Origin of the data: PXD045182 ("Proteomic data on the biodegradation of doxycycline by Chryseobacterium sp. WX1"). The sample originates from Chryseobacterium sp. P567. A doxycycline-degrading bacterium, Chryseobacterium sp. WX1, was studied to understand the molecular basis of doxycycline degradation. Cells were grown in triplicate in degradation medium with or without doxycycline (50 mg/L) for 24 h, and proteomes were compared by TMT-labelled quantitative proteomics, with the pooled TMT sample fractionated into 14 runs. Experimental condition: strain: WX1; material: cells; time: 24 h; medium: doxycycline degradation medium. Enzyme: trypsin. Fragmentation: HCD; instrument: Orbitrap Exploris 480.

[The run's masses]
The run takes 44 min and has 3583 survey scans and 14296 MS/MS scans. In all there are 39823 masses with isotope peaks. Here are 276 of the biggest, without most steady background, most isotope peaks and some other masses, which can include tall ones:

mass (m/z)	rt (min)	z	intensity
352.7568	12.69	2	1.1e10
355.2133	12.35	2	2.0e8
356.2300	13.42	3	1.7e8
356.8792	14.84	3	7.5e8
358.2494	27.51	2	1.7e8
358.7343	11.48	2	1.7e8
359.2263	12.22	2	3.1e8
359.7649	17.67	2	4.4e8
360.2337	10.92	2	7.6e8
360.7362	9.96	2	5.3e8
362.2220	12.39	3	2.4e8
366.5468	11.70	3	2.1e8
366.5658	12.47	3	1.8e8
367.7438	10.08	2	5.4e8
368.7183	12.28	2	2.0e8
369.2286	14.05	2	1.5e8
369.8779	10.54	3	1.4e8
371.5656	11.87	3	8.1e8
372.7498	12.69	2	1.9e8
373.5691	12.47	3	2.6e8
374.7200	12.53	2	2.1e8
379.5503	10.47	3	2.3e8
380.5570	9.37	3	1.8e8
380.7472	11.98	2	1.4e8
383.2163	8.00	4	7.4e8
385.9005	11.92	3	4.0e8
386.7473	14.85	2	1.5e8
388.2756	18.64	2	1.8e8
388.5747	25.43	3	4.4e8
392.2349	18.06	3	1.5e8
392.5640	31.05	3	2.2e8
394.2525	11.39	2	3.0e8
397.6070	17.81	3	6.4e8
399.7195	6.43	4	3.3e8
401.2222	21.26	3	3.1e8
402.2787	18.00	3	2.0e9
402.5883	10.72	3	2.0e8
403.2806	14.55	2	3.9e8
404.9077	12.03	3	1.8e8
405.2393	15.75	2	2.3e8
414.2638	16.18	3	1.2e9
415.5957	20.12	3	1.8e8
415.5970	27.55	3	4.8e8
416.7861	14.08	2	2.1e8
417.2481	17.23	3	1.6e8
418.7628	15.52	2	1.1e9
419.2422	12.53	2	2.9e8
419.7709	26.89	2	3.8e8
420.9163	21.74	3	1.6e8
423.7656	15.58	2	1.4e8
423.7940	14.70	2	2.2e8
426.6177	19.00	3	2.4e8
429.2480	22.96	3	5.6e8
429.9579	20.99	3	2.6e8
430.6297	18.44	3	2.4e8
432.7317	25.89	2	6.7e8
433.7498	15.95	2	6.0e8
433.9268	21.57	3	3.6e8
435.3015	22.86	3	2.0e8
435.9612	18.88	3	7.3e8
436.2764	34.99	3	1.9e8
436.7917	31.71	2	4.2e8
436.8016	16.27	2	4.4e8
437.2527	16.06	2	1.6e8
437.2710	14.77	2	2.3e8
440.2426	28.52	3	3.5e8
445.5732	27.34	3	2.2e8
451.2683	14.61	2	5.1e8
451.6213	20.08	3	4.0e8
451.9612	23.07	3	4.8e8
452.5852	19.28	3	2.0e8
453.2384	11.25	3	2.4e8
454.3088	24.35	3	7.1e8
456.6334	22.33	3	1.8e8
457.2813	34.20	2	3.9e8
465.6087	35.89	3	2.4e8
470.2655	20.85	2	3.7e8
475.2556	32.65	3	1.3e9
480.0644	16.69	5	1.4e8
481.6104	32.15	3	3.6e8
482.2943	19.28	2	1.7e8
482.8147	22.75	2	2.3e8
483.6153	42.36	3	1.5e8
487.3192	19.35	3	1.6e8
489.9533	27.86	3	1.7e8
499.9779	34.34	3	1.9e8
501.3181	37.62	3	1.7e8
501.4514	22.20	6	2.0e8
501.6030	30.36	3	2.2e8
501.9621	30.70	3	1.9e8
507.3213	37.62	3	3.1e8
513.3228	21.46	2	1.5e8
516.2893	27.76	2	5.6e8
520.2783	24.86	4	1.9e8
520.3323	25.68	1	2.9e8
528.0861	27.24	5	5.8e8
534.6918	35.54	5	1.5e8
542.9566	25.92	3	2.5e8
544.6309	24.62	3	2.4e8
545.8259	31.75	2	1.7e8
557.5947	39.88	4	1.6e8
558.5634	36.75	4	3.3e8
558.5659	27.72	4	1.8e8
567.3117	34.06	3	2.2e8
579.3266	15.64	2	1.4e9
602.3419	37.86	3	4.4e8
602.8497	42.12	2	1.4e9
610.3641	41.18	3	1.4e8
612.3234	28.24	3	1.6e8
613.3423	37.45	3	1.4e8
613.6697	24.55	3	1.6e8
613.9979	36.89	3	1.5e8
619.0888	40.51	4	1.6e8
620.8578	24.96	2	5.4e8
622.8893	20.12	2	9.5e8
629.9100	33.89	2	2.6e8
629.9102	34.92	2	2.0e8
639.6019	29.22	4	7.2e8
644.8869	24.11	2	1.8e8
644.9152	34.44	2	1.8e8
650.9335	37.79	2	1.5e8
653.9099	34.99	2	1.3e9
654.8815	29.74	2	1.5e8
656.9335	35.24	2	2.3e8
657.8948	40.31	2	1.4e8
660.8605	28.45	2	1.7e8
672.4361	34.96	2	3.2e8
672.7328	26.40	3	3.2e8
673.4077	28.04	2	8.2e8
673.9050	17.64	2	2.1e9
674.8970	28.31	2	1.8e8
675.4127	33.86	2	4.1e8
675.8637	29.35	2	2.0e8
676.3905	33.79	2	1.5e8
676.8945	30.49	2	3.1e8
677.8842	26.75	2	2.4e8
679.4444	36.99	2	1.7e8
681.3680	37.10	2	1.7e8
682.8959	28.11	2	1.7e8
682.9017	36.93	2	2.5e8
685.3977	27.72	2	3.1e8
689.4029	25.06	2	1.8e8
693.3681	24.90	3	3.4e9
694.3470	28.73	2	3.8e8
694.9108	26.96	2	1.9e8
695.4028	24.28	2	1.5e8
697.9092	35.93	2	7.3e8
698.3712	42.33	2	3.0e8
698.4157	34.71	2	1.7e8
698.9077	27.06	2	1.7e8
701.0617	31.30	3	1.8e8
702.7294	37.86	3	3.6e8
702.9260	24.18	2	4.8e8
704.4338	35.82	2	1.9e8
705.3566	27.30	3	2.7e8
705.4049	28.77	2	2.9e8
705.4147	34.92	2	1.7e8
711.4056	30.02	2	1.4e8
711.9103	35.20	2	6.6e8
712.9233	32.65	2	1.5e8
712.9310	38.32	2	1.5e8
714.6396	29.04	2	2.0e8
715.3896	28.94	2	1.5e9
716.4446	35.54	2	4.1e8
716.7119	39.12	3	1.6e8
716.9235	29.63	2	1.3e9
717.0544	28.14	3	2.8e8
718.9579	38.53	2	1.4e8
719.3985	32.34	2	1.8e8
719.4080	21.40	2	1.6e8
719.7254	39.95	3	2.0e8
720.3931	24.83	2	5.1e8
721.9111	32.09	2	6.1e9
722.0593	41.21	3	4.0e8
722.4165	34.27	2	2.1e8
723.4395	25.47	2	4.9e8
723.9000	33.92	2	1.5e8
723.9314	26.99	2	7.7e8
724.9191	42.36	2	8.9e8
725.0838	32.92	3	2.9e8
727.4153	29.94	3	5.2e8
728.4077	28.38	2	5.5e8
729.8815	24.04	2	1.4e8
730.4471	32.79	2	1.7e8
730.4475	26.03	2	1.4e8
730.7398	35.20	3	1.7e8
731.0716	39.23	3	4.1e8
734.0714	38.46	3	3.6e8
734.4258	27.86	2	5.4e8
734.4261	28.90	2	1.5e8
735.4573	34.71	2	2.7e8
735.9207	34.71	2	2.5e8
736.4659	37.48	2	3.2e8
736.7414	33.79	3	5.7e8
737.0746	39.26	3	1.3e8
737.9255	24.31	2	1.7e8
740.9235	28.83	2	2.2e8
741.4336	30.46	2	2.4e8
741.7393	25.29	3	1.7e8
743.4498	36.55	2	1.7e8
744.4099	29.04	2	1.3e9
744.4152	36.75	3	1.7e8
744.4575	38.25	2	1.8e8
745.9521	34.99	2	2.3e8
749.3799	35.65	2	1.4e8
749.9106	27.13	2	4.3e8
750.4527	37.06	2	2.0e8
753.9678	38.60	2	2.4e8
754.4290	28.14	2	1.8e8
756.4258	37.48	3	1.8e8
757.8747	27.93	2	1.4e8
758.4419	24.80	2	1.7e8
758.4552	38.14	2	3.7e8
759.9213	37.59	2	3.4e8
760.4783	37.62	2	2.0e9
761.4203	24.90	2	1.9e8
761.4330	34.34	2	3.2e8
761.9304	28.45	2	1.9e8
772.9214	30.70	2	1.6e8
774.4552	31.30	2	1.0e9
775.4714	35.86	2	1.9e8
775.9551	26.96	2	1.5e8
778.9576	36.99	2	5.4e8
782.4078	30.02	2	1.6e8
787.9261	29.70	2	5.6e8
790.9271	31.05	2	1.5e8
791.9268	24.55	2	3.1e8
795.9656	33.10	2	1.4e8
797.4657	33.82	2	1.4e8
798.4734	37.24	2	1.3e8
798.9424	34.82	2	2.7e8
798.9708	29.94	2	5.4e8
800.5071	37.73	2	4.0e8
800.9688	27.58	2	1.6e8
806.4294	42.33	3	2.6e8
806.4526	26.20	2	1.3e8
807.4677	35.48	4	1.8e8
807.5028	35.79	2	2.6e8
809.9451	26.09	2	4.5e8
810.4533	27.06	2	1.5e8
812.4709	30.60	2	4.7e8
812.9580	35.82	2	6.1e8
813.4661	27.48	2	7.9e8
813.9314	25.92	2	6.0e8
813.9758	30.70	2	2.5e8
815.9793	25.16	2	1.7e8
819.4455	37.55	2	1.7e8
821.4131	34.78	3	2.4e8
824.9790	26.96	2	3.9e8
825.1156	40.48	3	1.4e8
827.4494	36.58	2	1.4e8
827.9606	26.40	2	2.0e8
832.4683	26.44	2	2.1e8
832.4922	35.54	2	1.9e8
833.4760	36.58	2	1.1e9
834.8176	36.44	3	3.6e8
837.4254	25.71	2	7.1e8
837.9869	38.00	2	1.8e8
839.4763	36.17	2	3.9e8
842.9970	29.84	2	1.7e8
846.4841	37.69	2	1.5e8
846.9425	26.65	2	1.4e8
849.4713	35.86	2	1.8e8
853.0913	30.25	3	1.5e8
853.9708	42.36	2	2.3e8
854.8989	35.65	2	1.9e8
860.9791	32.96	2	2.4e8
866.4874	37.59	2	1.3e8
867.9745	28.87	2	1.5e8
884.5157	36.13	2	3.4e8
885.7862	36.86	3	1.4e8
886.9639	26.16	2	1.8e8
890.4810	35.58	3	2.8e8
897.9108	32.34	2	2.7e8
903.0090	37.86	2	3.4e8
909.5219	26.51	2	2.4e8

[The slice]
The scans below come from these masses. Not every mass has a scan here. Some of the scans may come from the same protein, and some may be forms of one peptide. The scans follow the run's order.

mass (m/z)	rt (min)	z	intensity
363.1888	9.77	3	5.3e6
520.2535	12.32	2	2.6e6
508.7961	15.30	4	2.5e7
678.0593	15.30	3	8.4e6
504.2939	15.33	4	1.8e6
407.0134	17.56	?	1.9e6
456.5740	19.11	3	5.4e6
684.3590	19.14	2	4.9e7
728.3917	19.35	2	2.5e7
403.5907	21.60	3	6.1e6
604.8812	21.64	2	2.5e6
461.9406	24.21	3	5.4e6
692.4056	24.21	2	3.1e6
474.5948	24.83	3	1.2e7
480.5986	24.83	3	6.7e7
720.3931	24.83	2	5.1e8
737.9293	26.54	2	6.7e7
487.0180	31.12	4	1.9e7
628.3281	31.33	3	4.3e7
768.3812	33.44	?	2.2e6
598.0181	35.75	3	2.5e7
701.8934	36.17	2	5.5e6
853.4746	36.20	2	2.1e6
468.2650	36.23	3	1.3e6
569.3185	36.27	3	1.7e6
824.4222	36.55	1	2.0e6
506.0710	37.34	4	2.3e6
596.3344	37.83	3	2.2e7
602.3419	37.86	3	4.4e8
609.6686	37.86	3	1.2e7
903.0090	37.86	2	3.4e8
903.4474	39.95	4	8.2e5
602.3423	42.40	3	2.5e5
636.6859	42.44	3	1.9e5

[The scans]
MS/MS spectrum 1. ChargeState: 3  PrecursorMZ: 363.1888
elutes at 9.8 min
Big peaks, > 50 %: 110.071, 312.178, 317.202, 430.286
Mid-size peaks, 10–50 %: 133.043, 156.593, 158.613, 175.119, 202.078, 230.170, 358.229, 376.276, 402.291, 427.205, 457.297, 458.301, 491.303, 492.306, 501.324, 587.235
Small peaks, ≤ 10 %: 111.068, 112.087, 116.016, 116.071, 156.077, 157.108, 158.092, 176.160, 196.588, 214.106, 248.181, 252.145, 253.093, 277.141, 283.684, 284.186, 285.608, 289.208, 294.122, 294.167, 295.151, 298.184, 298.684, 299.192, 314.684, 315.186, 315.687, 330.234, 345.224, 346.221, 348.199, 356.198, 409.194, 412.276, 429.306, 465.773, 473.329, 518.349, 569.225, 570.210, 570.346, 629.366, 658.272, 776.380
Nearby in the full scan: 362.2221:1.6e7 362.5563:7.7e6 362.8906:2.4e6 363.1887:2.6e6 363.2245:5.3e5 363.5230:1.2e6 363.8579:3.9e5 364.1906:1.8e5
What each peak is:
175.12	y1
312.18	y2
156.59	y2^2
427.21	y3
214.11	y3^2
587.24	y4
294.12	y4^2
658.27	y5
317.20	b1
430.29	b2
501.32	b3
776.38	b5
157.11	y1-H2O
158.09	y1-NH3
294.17	y2-H2O
295.15	y2-NH3
409.19	y3-H2O
569.23	y4-H2O
570.21	y4-NH3
285.61	y4-NH3^2
412.28	b2-H2O
289.21	a1
402.29	a2
473.33	a3
253.09	int DH
110.07	immonium H
112.09	immonium R-NH3
133.04	immonium C(cam)
230.17	whole tag
Shortlist:
1. [TMT6plex]-SLAC[Carbamidomethyl]DHR: 0.99
From: Dihydrolipoamide acetyltransferase component of pyruvate dehydrogenase complex (EU348_21620, A0A411DTF4, Chryseobacterium indologenes)

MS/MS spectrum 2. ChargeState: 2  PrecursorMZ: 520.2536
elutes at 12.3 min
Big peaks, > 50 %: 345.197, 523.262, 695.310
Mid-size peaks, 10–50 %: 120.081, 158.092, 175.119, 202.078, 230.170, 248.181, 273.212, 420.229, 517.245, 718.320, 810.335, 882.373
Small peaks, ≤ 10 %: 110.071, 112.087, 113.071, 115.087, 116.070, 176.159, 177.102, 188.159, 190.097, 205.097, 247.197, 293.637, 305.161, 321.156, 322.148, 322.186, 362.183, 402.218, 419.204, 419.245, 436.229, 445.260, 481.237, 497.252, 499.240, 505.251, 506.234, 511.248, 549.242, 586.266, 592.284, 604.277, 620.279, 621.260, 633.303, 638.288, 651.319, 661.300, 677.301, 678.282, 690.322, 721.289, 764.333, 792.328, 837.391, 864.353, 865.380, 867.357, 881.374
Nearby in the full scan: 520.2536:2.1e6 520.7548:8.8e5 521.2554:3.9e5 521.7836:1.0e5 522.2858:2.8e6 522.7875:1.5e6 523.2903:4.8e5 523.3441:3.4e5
What each peak is:
175.12	y1
322.19	y2
436.23	y4
523.26	y5
638.29	y6
695.31	y7
345.20	b1
402.22	b2
517.25	b3
604.28	b4
661.30	b5
718.32	b6
865.38	b7
158.09	y1-NH3
305.16	y2-NH3
362.18	y3-NH3
419.20	y4-NH3
505.25	y5-H2O
506.23	y5-NH3
620.28	y6-H2O
621.26	y6-NH3
677.30	y7-H2O
678.28	y7-NH3
499.24	b3-H2O
586.27	b4-H2O
633.30	a5
690.32	a6
837.39	a7
511.25	prec-H2O^2
177.10	int GF-CO
205.10	int GF
112.09	immonium R-NH3
120.08	immonium F
230.17	whole tag
Shortlist:
1. [TMT6plex]-DGN[Deamidated]SGGFR: 0.99
From: Prolyl-tRNA synthetase (EG352_21845, A0AAD1DY38, Chryseobacterium indologenes)

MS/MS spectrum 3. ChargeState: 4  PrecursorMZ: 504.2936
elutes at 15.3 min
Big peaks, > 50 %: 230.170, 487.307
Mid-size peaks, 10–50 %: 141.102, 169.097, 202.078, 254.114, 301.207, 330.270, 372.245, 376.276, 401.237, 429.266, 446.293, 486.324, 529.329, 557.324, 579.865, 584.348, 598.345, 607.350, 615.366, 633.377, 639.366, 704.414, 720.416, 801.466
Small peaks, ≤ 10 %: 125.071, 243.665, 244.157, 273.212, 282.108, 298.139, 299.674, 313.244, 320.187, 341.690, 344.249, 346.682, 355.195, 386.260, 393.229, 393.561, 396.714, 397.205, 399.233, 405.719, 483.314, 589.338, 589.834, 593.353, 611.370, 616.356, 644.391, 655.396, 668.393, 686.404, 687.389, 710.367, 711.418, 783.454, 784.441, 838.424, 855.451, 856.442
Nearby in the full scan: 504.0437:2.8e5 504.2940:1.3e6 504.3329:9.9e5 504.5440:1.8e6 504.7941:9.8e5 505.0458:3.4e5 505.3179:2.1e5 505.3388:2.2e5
What each peak is:
376.28	y1
633.38	y3
704.41	y4
801.47	y5
401.24	y5^2
579.87	y6^2
644.39	y7^2
301.21	b1
372.25	b2
429.27	b3
557.32	b4
856.44	b7
607.35	b8^2
486.32	y2-H2O
487.31	y2-NH3
244.16	y2-NH3^2
615.37	y3-H2O
616.36	y3-NH3
686.40	y4-H2O
687.39	y4-NH3
783.45	y5-H2O
784.44	y5-NH3
720.42	y9-H2O^2
710.37	b6-NH3
838.42	b7-H2O
598.35	b8-H2O^2
273.21	a1
344.25	a2
529.33	a4
141.10	int PA-CO
169.10	int PA
298.14	int PAE
655.40	int EK[TMT6plex]PA
230.17	whole tag
Shortlist:
1. [TMT6plex]-AAGQST[Dehydrated]EK[TMT6plex]PAEQK[TMT6plex]: 0.50
2. [TMT6plex]-AAGQS[Dehydrated]TEK[TMT6plex]PAEQK[TMT6plex]: 0.35
The doubt is over which residue is modified.
From: Dihydrolipoamide acetyltransferase component of pyruvate dehydrogenase complex (EU348_21620, A0A411DTF4, Chryseobacterium indologenes)

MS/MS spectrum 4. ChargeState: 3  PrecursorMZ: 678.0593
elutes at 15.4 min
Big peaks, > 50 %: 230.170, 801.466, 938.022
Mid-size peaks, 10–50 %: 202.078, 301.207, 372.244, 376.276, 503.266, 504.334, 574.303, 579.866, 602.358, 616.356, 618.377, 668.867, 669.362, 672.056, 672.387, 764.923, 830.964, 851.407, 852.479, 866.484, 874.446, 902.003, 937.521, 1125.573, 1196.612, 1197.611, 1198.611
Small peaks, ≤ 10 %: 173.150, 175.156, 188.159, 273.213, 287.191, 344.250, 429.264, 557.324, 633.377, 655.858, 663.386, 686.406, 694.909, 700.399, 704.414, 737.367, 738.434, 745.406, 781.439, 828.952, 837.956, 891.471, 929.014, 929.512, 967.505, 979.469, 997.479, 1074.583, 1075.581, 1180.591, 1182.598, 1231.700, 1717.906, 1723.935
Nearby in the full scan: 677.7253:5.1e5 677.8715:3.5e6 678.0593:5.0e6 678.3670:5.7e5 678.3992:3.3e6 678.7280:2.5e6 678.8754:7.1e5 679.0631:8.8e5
What each peak is:
376.28	y1
504.33	y2
633.38	y3
704.41	y4
801.47	y5
579.87	y6^2
694.91	y8^2
830.96	y11^2
866.48	y12^2
301.21	b1
372.24	b2
429.26	b3
557.32	b4
745.41	b6
874.45	b7
1231.70	b8
616.36	b8^2
700.40	b10^2
764.92	b11^2
828.95	b12^2
686.41	y4-H2O
273.21	a1
344.25	a2
672.06	prec-H2O^3
672.39	prec-NH3^3
230.17	whole tag
Shortlist:
1. [TMT6plex]-AAGQSTEK[TMT6plex]PAEQK[TMT6plex]: 0.99
From: Dihydrolipoamide acetyltransferase component of pyruvate dehydrogenase complex (EU348_21620, A0A411DTF4, Chryseobacterium indologenes)

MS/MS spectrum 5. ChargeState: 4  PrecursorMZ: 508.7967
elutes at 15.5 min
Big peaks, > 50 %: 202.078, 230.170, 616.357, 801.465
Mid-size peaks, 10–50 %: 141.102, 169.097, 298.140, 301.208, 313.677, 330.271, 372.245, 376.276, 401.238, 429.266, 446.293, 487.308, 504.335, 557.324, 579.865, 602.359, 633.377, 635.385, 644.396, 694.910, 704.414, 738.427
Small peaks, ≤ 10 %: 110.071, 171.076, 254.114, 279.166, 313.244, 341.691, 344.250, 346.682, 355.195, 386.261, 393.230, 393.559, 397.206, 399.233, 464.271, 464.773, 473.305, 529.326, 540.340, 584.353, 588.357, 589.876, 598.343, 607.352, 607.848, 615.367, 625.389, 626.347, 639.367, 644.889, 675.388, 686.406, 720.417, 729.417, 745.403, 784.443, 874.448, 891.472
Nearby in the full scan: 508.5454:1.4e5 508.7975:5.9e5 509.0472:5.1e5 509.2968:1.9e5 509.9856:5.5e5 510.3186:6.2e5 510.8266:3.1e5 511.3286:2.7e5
The same neutral mass as scan 4, in a different charge state and at about the same time. Recurring here: scan 4's b8^2, y1, y2, y3, y4, y5, y6^2 and y8^2.
What each peak is:
376.28	y1
504.34	y2
633.38	y3
704.41	y4
801.47	y5
401.24	y5^2
579.87	y6^2
694.91	y8^2
738.43	y9^2
301.21	b1
372.25	b2
429.27	b3
557.32	b4
745.40	b6
874.45	b7
616.36	b8^2
487.31	y2-NH3
615.37	y3-H2O
686.41	y4-H2O
784.44	y5-NH3
635.39	y7-H2O^2
729.42	y9-H2O^2
626.35	b5-H2O
607.35	b8-H2O^2
607.85	b8-NH3^2
344.25	a2
529.33	a4
141.10	int PA-CO
169.10	int PA
298.14	int PAE
588.36	int TEK[TMT6plex]
675.39	int STEK[TMT6plex]
230.17	whole tag
Shortlist:
1. [TMT6plex]-AAGQSTEK[TMT6plex]PAEQK[TMT6plex]: 0.99
From: Dihydrolipoamide acetyltransferase component of pyruvate dehydrogenase complex (EU348_21620, A0A411DTF4, Chryseobacterium indologenes)

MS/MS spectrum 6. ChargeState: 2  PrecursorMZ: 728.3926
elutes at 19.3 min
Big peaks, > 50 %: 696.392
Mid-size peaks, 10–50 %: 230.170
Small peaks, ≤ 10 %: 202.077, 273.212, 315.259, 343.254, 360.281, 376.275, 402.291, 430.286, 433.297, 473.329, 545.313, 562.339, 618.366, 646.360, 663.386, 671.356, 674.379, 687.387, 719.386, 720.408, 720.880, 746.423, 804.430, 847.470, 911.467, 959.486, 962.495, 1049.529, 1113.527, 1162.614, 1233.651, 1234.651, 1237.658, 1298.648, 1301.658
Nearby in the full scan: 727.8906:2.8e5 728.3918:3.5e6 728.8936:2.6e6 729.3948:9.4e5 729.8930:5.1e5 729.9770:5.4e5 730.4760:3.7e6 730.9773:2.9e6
What each peak is:
376.28	y1
433.30	y2
562.34	y3
663.39	y4
911.47	y6
1113.53	y8
343.25	b1
430.29	b2
545.31	b3
646.36	b4
746.42	y5-CH4SO
847.47	y6-CH4SO
962.50	y7-CH4SO
1049.53	y8-CH4SO
959.49	b7-CH4SO
315.26	a1
402.29	a2
618.37	a4
696.39	prec-CH4SO^2
719.39	prec-H2O^2
230.17	whole tag
Shortlist:
1. [TMT6plex]-LSDTM[Oxidation]TEGK[TMT6plex]: 0.99
From: Dihydrolipoamide acetyltransferase component of pyruvate dehydrogenase complex (EU348_21620, A0A411DTF4, Chryseobacterium indologenes)

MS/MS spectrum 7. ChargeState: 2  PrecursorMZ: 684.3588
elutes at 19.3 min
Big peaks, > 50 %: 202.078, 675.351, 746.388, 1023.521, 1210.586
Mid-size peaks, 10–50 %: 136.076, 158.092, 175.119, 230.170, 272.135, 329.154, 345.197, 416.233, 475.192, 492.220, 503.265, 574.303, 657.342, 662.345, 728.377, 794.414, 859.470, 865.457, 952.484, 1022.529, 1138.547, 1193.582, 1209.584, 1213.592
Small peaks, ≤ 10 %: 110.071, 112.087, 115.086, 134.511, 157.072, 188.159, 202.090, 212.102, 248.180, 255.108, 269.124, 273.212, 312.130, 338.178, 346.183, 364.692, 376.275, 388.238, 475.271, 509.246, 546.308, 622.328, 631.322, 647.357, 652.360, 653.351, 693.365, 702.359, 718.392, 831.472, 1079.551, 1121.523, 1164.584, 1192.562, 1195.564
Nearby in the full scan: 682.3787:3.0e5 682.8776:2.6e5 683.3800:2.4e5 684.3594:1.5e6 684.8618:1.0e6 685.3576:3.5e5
What each peak is:
175.12	y1
346.18	y3
509.25	y4
622.33	y5
693.37	y6
794.41	y7
865.46	y8
952.48	y9
1023.52	y10
345.20	b1
416.23	b2
503.27	b3
574.30	b4
675.35	b5
746.39	b6
859.47	b7
1022.53	b8
1079.55	b9
158.09	y1-NH3
272.14	y2-NH3
329.15	y3-NH3
492.22	y4-NH3
657.34	b5-H2O
728.38	b6-H2O
388.24	a2
475.27	a3
546.31	a4
647.36	a5
718.39	a6
831.47	a7
112.09	immonium R-NH3
136.08	immonium Y
230.17	whole tag
Shortlist:
1. [TMT6plex]-DASATAIYGNR: 0.99
From: SusC/RagA family TonB-linked outer membrane protein (EG352_00080, A0A4U8VJA6, Chryseobacterium indologenes)

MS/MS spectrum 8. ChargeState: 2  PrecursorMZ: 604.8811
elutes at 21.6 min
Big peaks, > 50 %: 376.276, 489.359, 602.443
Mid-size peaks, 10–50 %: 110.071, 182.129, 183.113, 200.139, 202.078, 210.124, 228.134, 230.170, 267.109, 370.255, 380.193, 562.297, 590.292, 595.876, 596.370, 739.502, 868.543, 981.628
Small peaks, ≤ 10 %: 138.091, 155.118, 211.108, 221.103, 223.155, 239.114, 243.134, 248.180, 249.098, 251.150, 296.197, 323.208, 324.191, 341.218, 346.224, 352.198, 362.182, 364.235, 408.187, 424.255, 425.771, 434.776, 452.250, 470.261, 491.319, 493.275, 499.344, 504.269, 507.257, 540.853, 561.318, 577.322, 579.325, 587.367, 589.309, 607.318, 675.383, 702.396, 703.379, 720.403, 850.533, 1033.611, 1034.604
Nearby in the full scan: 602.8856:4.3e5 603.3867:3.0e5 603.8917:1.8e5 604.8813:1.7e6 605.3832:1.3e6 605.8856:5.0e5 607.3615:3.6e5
What each peak is:
376.28	y1
489.36	y2
602.44	y3
739.50	y4
370.26	y4^2
868.54	y5
434.78	y5^2
981.63	y6
491.32	y6^2
540.85	y7^2
228.13	b2
341.22	b3
470.26	b4
607.32	b5
720.40	b6
850.53	y5-H2O
425.77	y5-H2O^2
210.12	b2-H2O
211.11	b2-NH3
323.21	b3-H2O
324.19	b3-NH3
452.25	b4-H2O
589.31	b5-H2O
590.29	b5-NH3
702.40	b6-H2O
703.38	b6-NH3
200.14	a2
579.33	a5
595.88	prec-H2O^2
596.37	prec-NH3^2
223.16	int HI-CO
239.11	int EH-CO
243.13	int IE
249.10	int EH-H2O
251.15	int HI
267.11	int EH
362.18	int IEH-H2O
364.24	int HII
380.19	int IEH
493.28	int IEHI
110.07	immonium H
230.17	whole tag
Shortlist:
1. QVIEHIIK[TMT6plex]: 0.99
From: 4-hydroxy-tetrahydrodipicolinate synthase (dapA, A0A411DPY6, Chryseobacterium indologenes)

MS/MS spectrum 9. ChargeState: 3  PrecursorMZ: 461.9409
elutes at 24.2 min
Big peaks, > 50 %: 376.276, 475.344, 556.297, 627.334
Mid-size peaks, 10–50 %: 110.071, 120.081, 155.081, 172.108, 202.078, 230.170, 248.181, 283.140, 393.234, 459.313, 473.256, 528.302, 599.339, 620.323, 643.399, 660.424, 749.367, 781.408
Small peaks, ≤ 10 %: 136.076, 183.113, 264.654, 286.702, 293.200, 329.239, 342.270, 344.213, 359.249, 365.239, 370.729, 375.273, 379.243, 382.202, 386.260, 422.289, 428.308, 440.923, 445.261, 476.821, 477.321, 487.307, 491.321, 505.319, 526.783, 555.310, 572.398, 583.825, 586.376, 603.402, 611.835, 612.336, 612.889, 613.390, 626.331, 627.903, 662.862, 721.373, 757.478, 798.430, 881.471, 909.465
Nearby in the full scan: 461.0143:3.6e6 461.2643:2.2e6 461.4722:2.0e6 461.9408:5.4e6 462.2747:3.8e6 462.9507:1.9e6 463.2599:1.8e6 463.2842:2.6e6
What each peak is:
376.28	y1
475.34	y2
603.40	y3
660.42	y4
757.48	y5
379.24	y5^2
393.23	b1
556.30	b2
627.33	b3
781.41	b5
909.47	b6
359.25	y1-NH3
586.38	y3-NH3
643.40	y4-NH3
370.73	y5-NH3^2
365.24	a1
528.30	a2
599.34	a3
881.47	a6
155.08	int PG
283.14	int PGQ
136.08	immonium Y
230.17	whole tag
Shortlist:
1. [TMT6plex]-YYAPGQVK[TMT6plex]: 0.95
From: Quinol oxidase subunit 4 (EU348_02730, A0A411DTT6, Chryseobacterium indologenes)

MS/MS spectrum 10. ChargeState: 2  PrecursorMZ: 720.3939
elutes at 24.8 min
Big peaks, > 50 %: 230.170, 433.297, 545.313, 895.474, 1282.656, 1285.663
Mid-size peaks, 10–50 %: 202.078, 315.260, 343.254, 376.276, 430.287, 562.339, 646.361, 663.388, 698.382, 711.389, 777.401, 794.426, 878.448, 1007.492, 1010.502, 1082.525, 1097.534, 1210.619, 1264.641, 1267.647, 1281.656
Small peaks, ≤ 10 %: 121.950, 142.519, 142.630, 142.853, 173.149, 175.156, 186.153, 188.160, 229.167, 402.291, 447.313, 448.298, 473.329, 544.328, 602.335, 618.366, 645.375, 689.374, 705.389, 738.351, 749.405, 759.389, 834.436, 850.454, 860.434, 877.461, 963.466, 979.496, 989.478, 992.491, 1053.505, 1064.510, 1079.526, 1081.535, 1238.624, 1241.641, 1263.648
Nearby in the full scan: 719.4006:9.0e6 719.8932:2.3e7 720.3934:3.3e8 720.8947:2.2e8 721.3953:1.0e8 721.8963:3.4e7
Against scan 6, the neutral mass is about 16.00 Da lighter. The peaks in common include scan 6's b1, b2, b3, b4, y1, y2, y3 and y4. Moved by the same mass: that scan's y6 to 895.47, y8 to 1097.53.
What each peak is:
376.28	y1
433.30	y2
562.34	y3
663.39	y4
794.43	y5
895.47	y6
1010.50	y7
1097.53	y8
343.25	b1
430.29	b2
545.31	b3
646.36	b4
777.40	b5
878.45	b6
1007.49	b7
1064.51	b8
544.33	y3-H2O
645.38	y4-H2O
877.46	y6-H2O
992.49	y7-H2O
1079.53	y8-H2O
759.39	b5-H2O
860.43	b6-H2O
989.48	b7-H2O
315.26	a1
402.29	a2
618.37	a4
749.41	a5
850.45	a6
979.50	a7
711.39	prec-H2O^2
230.17	whole tag
Shortlist:
1. [TMT6plex]-LSDTMTEGK[TMT6plex]: 0.99
From: Dihydrolipoamide acetyltransferase component of pyruvate dehydrogenase complex (EU348_21620, A0A411DTF4, Chryseobacterium indologenes)

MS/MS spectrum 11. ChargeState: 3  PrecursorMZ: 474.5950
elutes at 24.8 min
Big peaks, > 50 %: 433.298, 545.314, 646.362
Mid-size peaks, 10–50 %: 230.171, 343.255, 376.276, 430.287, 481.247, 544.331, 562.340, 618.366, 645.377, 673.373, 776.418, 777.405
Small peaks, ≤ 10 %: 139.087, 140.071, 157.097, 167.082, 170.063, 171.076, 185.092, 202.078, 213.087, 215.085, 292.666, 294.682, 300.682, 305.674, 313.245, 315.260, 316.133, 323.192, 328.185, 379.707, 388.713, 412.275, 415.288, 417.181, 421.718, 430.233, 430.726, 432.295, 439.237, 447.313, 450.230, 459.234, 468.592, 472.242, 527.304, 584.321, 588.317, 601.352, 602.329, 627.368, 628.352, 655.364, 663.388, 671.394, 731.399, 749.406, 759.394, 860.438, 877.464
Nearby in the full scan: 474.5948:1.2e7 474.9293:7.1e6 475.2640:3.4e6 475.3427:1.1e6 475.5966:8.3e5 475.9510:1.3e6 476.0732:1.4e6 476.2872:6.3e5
What each peak is: nothing assigned
Shortlist: unknown

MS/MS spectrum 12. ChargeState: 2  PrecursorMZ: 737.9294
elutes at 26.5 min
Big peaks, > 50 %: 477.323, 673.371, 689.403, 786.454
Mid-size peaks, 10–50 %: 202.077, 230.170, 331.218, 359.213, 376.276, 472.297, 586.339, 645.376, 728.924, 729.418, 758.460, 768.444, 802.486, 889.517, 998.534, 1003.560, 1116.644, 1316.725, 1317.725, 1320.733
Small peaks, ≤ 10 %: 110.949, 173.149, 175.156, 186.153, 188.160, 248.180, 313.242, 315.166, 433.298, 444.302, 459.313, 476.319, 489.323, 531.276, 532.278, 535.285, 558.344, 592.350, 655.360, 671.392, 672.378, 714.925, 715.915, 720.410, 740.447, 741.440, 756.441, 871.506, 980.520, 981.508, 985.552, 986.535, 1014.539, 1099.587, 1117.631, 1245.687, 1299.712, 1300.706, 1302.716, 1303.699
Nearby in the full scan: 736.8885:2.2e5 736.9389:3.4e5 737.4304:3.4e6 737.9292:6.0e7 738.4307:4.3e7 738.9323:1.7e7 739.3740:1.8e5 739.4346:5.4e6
What each peak is:
376.28	y1
477.32	y2
592.35	y3
689.40	y4
802.49	y5
889.52	y6
1003.56	y7
1116.64	y8
359.21	b1
472.30	b2
586.34	b3
673.37	b4
786.45	b5
998.53	b7
1099.59	b8
459.31	y2-H2O
671.39	y4-H2O
672.38	y4-NH3
871.51	y6-H2O
985.55	y7-H2O
986.54	y7-NH3
655.36	b4-H2O
768.44	b5-H2O
980.52	b7-H2O
981.51	b7-NH3
331.22	a1
444.30	a2
558.34	a3
645.38	a4
758.46	a5
728.92	prec-H2O^2
729.42	prec-NH3^2
315.17	int INS
230.17	whole tag
Shortlist:
1. [TMT6plex]-EINSLPDTK[TMT6plex]: 0.60
2. [TMT6plex]-EINSIPDTK[TMT6plex]: 0.35
The sequence fits with Ile and with Leu.
From: Dihydrolipoamide acetyltransferase component of pyruvate dehydrogenase complex (EU348_21620, A0A411DTF4, Chryseobacterium indologenes)

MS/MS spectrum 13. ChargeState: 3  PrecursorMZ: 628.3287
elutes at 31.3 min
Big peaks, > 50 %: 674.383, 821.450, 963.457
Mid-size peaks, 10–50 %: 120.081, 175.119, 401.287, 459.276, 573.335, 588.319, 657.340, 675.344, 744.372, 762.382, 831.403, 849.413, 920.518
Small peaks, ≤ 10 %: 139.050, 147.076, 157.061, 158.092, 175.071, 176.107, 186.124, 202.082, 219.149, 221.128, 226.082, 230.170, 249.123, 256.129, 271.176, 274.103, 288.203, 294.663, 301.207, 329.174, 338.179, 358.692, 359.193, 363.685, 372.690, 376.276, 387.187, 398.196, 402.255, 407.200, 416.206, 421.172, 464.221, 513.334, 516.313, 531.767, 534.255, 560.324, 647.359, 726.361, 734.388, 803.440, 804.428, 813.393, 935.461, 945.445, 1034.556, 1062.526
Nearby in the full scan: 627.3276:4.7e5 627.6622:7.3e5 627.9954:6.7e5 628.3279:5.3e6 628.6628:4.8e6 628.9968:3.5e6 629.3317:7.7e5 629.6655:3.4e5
What each peak is:
175.12	y1
288.20	y2
401.29	y3
516.31	y4
573.34	y5
674.38	y6
821.45	y7
920.52	y8
1034.56	y9
301.21	b1
402.26	b2
459.28	b3
588.32	b4
675.34	b5
762.38	b6
849.41	b7
963.46	b8
1062.53	b9
158.09	y1-NH3
271.18	y2-NH3
803.44	y7-H2O
804.43	y7-NH3
657.34	b5-H2O
744.37	b6-H2O
831.40	b7-H2O
945.45	b8-H2O
560.32	a4
647.36	a5
734.39	a6
935.46	a8
147.08	int SS-CO
157.06	int SS-H2O
175.07	int SS
202.08	int SN
221.13	int FT-CO
249.12	int FT
274.10	int GES
387.19	int TGDI
421.17	int FTGD
120.08	immonium F
230.17	whole tag
Shortlist:
1. [TMT6plex]-ATGESSSNVFTGDIIR: 0.99
From: Uncharacterized protein (EU348_15510, A0A411DQB8, Chryseobacterium indologenes)

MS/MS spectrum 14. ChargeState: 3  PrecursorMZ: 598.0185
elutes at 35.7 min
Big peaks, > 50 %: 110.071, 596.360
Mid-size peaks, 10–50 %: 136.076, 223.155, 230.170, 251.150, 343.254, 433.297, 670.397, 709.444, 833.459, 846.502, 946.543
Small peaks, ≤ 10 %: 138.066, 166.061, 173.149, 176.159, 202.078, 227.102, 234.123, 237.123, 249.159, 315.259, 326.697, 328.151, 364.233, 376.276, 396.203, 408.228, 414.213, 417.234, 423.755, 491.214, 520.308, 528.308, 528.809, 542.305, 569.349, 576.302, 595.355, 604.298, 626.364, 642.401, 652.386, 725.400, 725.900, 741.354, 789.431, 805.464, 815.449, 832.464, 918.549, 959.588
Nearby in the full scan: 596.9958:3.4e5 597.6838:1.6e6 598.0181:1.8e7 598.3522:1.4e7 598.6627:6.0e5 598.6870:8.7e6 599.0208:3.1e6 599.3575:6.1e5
What each peak is:
376.28	y1
433.30	y2
596.36	y3
709.44	y4
846.50	y5
423.76	y5^2
959.59	y6
725.40	y10^2
343.25	b1
569.35	b3
670.40	b4
833.46	b5
946.54	b6
542.31	b7^2
652.39	b4-H2O
815.45	b5-H2O
315.26	a1
642.40	a4
805.46	a5
918.55	a6
223.16	int IH-CO
227.10	int PE
251.15	int IH
328.15	int PET
364.23	int IHL
414.21	int YIH
491.21	int PETY
604.30	int PETYI
741.35	int PETYIH
110.07	immonium H
136.08	immonium Y
230.17	whole tag
725.90	y10^2 M+1
Shortlist:
1. [TMT6plex]-LPETYIHLYGK[TMT6plex]: 0.99
From: N5-carboxyaminoimidazole ribonucleotide synthase (purK, A0A411DIV0, Chryseobacterium indologenes)

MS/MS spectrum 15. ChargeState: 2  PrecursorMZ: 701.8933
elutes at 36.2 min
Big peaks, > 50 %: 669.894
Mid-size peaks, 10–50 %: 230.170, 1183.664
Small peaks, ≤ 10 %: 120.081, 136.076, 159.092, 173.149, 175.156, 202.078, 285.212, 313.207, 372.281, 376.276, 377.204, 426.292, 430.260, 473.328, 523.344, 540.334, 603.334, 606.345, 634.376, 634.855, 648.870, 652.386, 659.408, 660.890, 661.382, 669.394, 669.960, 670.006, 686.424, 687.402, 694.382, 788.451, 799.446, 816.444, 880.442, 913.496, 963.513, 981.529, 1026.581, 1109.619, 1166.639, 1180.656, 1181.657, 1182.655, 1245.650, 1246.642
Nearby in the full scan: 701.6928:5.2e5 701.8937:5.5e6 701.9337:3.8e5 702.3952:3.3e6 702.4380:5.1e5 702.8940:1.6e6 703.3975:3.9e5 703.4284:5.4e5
What each peak is:
376.28	y1
523.34	y2
652.39	y3
913.50	y5
1026.58	y6
377.20	b1
880.44	b5
634.38	y3-H2O
426.29	b2-CH4SO
540.33	b3-CH4SO
687.40	b4-CH4SO
816.44	b5-CH4SO
963.51	b6-CH4SO
669.89	prec-CH4SO^2
120.08	immonium F
230.17	whole tag
Shortlist:
1. [TMT6plex]-M[Oxidation]LNFEFK[TMT6plex]: 0.90
From: Iron-containing alcohol dehydrogenase (EU348_09480, A0A411DM07, Chryseobacterium indologenes)

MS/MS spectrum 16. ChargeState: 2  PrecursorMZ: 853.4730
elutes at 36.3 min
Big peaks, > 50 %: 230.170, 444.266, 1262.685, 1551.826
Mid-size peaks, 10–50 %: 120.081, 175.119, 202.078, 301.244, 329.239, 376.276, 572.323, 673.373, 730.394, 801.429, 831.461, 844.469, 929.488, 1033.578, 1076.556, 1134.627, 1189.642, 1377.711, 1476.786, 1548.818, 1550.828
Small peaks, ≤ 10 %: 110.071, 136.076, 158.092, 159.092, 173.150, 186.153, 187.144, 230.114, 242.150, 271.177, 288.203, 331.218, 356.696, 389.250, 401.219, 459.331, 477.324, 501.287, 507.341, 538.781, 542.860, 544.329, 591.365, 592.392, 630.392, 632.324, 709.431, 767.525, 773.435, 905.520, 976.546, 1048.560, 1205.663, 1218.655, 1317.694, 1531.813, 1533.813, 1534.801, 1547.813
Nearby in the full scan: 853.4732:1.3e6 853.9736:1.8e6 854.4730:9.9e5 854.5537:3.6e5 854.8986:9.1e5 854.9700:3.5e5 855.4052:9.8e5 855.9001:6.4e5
What each peak is:
175.12	y1
288.20	y2
389.25	y3
630.39	y5
905.52	y7
1033.58	y9
1134.63	y10
1205.66	y11
1262.69	y12
1377.71	y13
329.24	b1
444.27	b2
501.29	b3
572.32	b4
673.37	b5
730.39	b6
801.43	b7
929.49	b8
1076.56	b9
1189.64	b10
1317.69	b11
158.09	y1-NH3
271.18	y2-NH3
301.24	a1
544.33	a4
773.44	a7
1048.56	a9
844.47	prec-H2O^2
230.11	int QT
242.15	int LQ
120.08	immonium F
230.17	whole tag
Shortlist:
1. [TMT6plex]-VDGATGAQFLQTLR: 0.99
From: Dihydrolipoamide acetyltransferase component of pyruvate dehydrogenase complex (EU348_21620, A0A411DTF4, Chryseobacterium indologenes)

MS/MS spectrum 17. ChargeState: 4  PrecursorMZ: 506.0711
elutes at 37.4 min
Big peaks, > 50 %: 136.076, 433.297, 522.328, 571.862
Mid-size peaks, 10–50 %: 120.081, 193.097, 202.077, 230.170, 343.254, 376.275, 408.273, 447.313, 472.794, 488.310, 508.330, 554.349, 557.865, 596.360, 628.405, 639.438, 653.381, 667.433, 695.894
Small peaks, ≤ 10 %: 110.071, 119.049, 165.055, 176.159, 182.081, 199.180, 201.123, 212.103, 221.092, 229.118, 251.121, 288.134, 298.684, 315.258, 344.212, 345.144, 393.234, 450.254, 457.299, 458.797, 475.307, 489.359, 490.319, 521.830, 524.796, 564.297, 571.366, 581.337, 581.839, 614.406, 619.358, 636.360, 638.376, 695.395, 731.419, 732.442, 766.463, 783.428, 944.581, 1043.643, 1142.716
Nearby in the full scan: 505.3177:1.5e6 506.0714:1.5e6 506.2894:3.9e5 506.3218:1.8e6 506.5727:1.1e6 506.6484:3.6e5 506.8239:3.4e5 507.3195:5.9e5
What each peak is:
376.28	y1
433.30	y2
596.36	y3
298.68	y3^2
653.38	y4
766.46	y5
408.27	b3^2
944.58	b4
472.79	b4^2
1043.64	b5
522.33	b5^2
1142.72	b6
571.86	b6^2
628.41	b7^2
636.36	y4-NH3
193.10	int GY-CO
201.12	int ID-CO
221.09	int GY
229.12	int ID
136.08	immonium Y
230.17	whole tag
Shortlist:
1. [TMT6plex]-K[TMT6plex]IDEVVLIGYGK[TMT6plex]: 0.99
From: a variant or close relative of SusC/RagA family TonB-linked outer membrane protein (EG352_00080, A0A4U8VJA6, Chryseobacterium indologenes)

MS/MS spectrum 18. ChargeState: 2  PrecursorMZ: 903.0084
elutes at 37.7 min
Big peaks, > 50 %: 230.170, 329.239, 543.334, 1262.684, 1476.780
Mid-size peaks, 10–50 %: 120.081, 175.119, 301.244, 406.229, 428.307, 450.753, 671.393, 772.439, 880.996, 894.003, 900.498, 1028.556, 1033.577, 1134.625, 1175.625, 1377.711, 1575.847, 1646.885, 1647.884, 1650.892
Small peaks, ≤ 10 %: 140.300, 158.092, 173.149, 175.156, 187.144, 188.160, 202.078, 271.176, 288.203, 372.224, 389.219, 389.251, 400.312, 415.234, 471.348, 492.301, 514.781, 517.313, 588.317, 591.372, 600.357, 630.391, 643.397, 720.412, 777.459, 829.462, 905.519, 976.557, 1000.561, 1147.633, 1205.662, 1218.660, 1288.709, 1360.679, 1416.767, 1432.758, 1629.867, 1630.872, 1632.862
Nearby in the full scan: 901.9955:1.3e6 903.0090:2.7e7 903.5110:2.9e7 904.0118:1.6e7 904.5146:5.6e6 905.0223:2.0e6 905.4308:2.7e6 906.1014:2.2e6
Relative to scan 16, this peptide measures about 99.07 Da heavier. The peaks in common include scan 16's y3, y5, y7, y9, y10, y11, y12 and y13. Moved by the same mass: that scan's b2 to 543.33 (b3 here), b3 to 600.36 (b4 here), b4 to 671.39 (b5 here), b5 to 772.44 (b6 here), b6 to 829.46 (b7 here).
What each peak is:
175.12	y1
288.20	y2
389.25	y3
517.31	y4
630.39	y5
777.46	y6
905.52	y7
976.56	y8
1033.58	y9
1134.63	y10
1205.66	y11
1262.68	y12
1377.71	y13
1476.78	y14
329.24	b1
428.31	b2
543.33	b3
600.36	b4
671.39	b5
772.44	b6
829.46	b7
900.50	b8
1028.56	b9
1175.63	b10
1288.71	b11
1416.77	b12
158.09	y1-NH3
271.18	y2-NH3
372.22	y3-NH3
1360.68	y13-NH3
301.24	a1
400.31	a2
643.40	a5
1000.56	a9
1147.63	a10
894.00	prec-H2O^2
389.22	int QFL
120.08	immonium F
230.17	whole tag
Shortlist:
1. [TMT6plex]-VVDGATGAQFLQTLR: 0.99
From: Dihydrolipoamide acetyltransferase component of pyruvate dehydrogenase complex (EU348_21620, A0A411DTF4, Chryseobacterium indologenes)

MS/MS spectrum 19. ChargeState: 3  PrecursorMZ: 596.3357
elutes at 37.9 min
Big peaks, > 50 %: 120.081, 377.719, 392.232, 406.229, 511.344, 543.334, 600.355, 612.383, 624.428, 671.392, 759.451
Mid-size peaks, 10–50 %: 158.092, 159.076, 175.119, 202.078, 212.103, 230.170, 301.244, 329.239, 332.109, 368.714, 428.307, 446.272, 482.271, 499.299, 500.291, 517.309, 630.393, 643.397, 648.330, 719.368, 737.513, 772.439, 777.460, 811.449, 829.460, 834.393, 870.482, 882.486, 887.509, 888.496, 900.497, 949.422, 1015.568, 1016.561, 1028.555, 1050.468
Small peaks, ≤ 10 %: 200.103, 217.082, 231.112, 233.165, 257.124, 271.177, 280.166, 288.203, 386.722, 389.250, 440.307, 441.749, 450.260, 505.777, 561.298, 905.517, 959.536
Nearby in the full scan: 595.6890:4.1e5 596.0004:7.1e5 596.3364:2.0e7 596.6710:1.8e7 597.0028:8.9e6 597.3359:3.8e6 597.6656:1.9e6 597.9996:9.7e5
What each peak is: nothing assigned
Shortlist: no confident match

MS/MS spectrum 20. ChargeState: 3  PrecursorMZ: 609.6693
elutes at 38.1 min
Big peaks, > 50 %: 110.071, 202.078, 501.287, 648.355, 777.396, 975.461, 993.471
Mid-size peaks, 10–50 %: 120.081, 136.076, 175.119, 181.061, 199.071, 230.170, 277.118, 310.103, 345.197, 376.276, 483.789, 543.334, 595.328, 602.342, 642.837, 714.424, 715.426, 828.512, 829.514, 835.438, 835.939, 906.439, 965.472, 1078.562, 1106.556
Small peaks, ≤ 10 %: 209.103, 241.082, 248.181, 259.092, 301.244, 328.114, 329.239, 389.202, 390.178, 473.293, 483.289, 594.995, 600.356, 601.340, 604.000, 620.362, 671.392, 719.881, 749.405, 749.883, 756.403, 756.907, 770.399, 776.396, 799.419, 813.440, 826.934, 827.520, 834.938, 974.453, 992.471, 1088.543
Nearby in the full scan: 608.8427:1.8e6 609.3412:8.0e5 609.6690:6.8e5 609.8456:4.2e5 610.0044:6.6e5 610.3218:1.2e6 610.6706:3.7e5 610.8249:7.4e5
What each peak is: nothing assigned
Shortlist: unidentified

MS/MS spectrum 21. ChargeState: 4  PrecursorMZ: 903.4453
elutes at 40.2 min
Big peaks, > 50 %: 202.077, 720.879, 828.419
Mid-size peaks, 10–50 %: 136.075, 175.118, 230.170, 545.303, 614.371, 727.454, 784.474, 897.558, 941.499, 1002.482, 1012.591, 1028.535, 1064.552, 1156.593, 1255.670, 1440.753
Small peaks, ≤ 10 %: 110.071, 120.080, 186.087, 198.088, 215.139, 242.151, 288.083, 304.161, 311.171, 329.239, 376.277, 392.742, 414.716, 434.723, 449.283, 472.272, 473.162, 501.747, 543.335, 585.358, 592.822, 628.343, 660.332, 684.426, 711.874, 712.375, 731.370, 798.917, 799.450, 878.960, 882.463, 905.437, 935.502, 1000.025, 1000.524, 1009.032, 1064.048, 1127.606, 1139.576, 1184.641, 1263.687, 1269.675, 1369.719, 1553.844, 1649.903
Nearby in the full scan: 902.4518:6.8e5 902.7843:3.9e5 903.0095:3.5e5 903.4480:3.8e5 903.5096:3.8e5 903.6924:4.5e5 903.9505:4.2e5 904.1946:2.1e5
What each peak is:
175.12	y1
304.16	y2
545.30	y4
660.33	y5
731.37	y6
905.44	y8
1002.48	y9
501.75	y9^2
472.27	b2
585.36	b3
684.43	b4
799.45	b5
878.96	b14^2
935.50	b15^2
1000.03	b16^2
1064.05	b17^2
110.07	immonium H
136.08	immonium Y
230.17	whole tag
1000.52	b16^2 M+1
Shortlist:
1. [TMT6plex]-NQIVN[Deamidated]GITDAYTHVLEQYM[Oxidation]TAPSSADLQER: 0.35
From: Iron-containing alcohol dehydrogenase (EU348_09480, A0A411DM07, Chryseobacterium indologenes), if the peptide is right

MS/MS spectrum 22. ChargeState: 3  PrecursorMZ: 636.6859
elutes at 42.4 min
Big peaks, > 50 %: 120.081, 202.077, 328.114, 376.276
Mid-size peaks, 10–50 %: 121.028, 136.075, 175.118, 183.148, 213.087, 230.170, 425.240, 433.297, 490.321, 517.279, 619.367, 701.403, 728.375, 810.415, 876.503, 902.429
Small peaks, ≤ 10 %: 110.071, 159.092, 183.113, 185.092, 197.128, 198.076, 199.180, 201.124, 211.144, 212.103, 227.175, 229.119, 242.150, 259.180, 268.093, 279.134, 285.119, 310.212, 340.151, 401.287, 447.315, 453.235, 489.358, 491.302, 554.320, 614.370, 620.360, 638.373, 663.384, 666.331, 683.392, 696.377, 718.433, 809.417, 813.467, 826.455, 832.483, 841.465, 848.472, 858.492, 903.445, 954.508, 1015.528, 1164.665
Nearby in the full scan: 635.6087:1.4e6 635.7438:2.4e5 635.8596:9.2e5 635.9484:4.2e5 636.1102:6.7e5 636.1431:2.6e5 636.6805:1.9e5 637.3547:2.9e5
What each peak is:
175.12	y1
401.29	y3
663.38	y5
826.46	y6
954.51	y7
696.38	y11^2
517.28	b3
728.38	b5
841.47	b6
809.42	y6-NH3
813.47	a6
120.08	immonium F
136.08	immonium Y
230.17	whole tag
Shortlist:
1. [TMT6plex]-EASPNILQYFDILR: 0.80
From: 4-hydroxy-tetrahydrodipicolinate synthase (dapA, A0A411DPY6, Chryseobacterium indologenes), if the peptide is right

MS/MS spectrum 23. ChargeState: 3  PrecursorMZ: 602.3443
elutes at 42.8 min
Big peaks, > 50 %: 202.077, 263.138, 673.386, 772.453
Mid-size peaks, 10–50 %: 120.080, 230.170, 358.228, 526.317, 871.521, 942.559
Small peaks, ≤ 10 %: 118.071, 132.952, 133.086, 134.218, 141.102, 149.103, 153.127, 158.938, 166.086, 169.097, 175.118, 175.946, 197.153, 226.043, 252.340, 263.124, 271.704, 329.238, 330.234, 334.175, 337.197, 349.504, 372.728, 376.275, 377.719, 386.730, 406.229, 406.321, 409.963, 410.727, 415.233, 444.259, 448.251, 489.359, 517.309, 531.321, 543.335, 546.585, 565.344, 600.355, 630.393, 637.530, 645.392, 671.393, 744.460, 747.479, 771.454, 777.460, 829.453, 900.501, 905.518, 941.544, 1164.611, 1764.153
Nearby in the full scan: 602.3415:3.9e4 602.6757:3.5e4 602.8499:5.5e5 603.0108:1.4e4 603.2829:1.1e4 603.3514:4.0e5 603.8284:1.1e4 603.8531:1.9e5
The same neutral mass as scan 18, in a different charge state, but 5 min later. Shared peaks include scan 18's b5, b7, b8, y1, y4, y5, y6 and y7.
What each peak is:
175.12	y1
517.31	y4
630.39	y5
777.46	y6
905.52	y7
329.24	b1
543.34	b3
600.36	b4
671.39	b5
829.45	b7
900.50	b8
444.26	y7-H2O^2
120.08	immonium F
230.17	whole tag
Shortlist:
1. [TMT6plex]-VVDGATGAQFLQTLR: 0.98
From: Dihydrolipoamide acetyltransferase component of pyruvate dehydrogenase complex (EU348_21620, A0A411DTF4, Chryseobacterium indologenes)

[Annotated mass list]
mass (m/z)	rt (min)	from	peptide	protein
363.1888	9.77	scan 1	[TMT6plex]-SLAC[Carbamidomethyl]DHR	Dihydrolipoamide acetyltransferase component of pyruvate dehydrogenase complex (A0A411DTF4)
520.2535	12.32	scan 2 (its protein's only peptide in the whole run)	[TMT6plex]-DGN[Deamidated]SGGFR	Prolyl-tRNA synthetase (A0AAD1DY38) (rests on one peptide)
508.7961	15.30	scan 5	[TMT6plex]-AAGQSTEK[TMT6plex]PAEQK[TMT6plex]	Dihydrolipoamide acetyltransferase component of pyruvate dehydrogenase complex (A0A411DTF4)
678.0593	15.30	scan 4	[TMT6plex]-AAGQSTEK[TMT6plex]PAEQK[TMT6plex]	Dihydrolipoamide acetyltransferase component of pyruvate dehydrogenase complex (A0A411DTF4)
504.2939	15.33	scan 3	[TMT6plex]-AAGQST[Dehydrated]EK[TMT6plex]PAEQK[TMT6plex] (site uncertain)	Dihydrolipoamide acetyltransferase component of pyruvate dehydrogenase complex (A0A411DTF4)
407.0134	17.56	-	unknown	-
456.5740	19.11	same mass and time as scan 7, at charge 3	[TMT6plex]-DASATAIYGNR	SusC/RagA family TonB-linked outer membrane protein (A0A4U8VJA6)
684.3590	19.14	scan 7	[TMT6plex]-DASATAIYGNR	SusC/RagA family TonB-linked outer membrane protein (A0A4U8VJA6)
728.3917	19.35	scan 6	[TMT6plex]-LSDTM[Oxidation]TEGK[TMT6plex]	Dihydrolipoamide acetyltransferase component of pyruvate dehydrogenase complex (A0A411DTF4)
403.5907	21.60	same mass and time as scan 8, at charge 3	QVIEHIIK[TMT6plex]	dapA
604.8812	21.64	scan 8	QVIEHIIK[TMT6plex]	dapA
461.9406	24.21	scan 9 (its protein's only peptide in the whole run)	[TMT6plex]-YYAPGQVK[TMT6plex]	Quinol oxidase subunit 4 (A0A411DTT6) (rests on one peptide)
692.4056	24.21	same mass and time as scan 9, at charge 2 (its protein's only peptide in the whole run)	[TMT6plex]-YYAPGQVK[TMT6plex]	Quinol oxidase subunit 4 (A0A411DTT6) (rests on one peptide)
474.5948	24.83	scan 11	unknown	-
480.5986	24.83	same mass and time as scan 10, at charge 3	[TMT6plex]-LSDTMTEGK[TMT6plex]	Dihydrolipoamide acetyltransferase component of pyruvate dehydrogenase complex (A0A411DTF4)
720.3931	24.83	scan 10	[TMT6plex]-LSDTMTEGK[TMT6plex]	Dihydrolipoamide acetyltransferase component of pyruvate dehydrogenase complex (A0A411DTF4)
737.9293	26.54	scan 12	[TMT6plex]-EINSLPDTK[TMT6plex] (I or L uncertain)	Dihydrolipoamide acetyltransferase component of pyruvate dehydrogenase complex (A0A411DTF4)
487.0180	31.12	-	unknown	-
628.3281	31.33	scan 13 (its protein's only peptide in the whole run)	[TMT6plex]-ATGESSSNVFTGDIIR	Uncharacterized protein (A0A411DQB8) (rests on one peptide)
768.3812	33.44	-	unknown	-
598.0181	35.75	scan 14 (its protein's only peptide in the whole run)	[TMT6plex]-LPETYIHLYGK[TMT6plex]	purK (rests on one peptide)
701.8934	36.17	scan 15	[TMT6plex]-M[Oxidation]LNFEFK[TMT6plex]	Iron-containing alcohol dehydrogenase (A0A411DM07)
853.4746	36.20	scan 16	[TMT6plex]-VDGATGAQFLQTLR	Dihydrolipoamide acetyltransferase component of pyruvate dehydrogenase complex (A0A411DTF4)
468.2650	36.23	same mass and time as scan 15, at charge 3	[TMT6plex]-M[Oxidation]LNFEFK[TMT6plex]	Iron-containing alcohol dehydrogenase (A0A411DM07)
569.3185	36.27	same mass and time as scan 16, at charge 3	[TMT6plex]-VDGATGAQFLQTLR	Dihydrolipoamide acetyltransferase component of pyruvate dehydrogenase complex (A0A411DTF4)
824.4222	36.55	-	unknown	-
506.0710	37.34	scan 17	[TMT6plex]-K[TMT6plex]IDEVVLIGYGK[TMT6plex]	a variant or close relative of SusC/RagA family TonB-linked outer membrane protein (A0A4U8VJA6)
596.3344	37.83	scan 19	unknown	-
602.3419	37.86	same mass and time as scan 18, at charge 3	[TMT6plex]-VVDGATGAQFLQTLR	Dihydrolipoamide acetyltransferase component of pyruvate dehydrogenase complex (A0A411DTF4)
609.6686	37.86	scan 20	unknown	-
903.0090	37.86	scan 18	[TMT6plex]-VVDGATGAQFLQTLR	Dihydrolipoamide acetyltransferase component of pyruvate dehydrogenase complex (A0A411DTF4)
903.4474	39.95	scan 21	[TMT6plex]-NQIVN[Deamidated]GITDAYTHVLEQYM[Oxidation]TAPSSADLQER (only a guess)	Iron-containing alcohol dehydrogenase (A0A411DM07), if the peptide is right
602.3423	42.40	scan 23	[TMT6plex]-VVDGATGAQFLQTLR	Dihydrolipoamide acetyltransferase component of pyruvate dehydrogenase complex (A0A411DTF4)
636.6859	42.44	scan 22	[TMT6plex]-EASPNILQYFDILR (uncertain)	dapA, if the peptide is right

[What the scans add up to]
- Scans 1, 3, 4, 5, 6, 10, 12, 16, 18 and 23: 6 peptides of Dihydrolipoamide acetyltransferase component of pyruvate dehydrogenase complex (EU348_21620, A0A411DTF4, Chryseobacterium indologenes). These scans cover residues 10-18, 211-223, 351-359 and 499-520 of its 531 residues.
- Scans 7 and 17: 2 peptides of SusC/RagA family TonB-linked outer membrane protein (EG352_00080, A0A4U8VJA6, Chryseobacterium indologenes) or of its close relatives.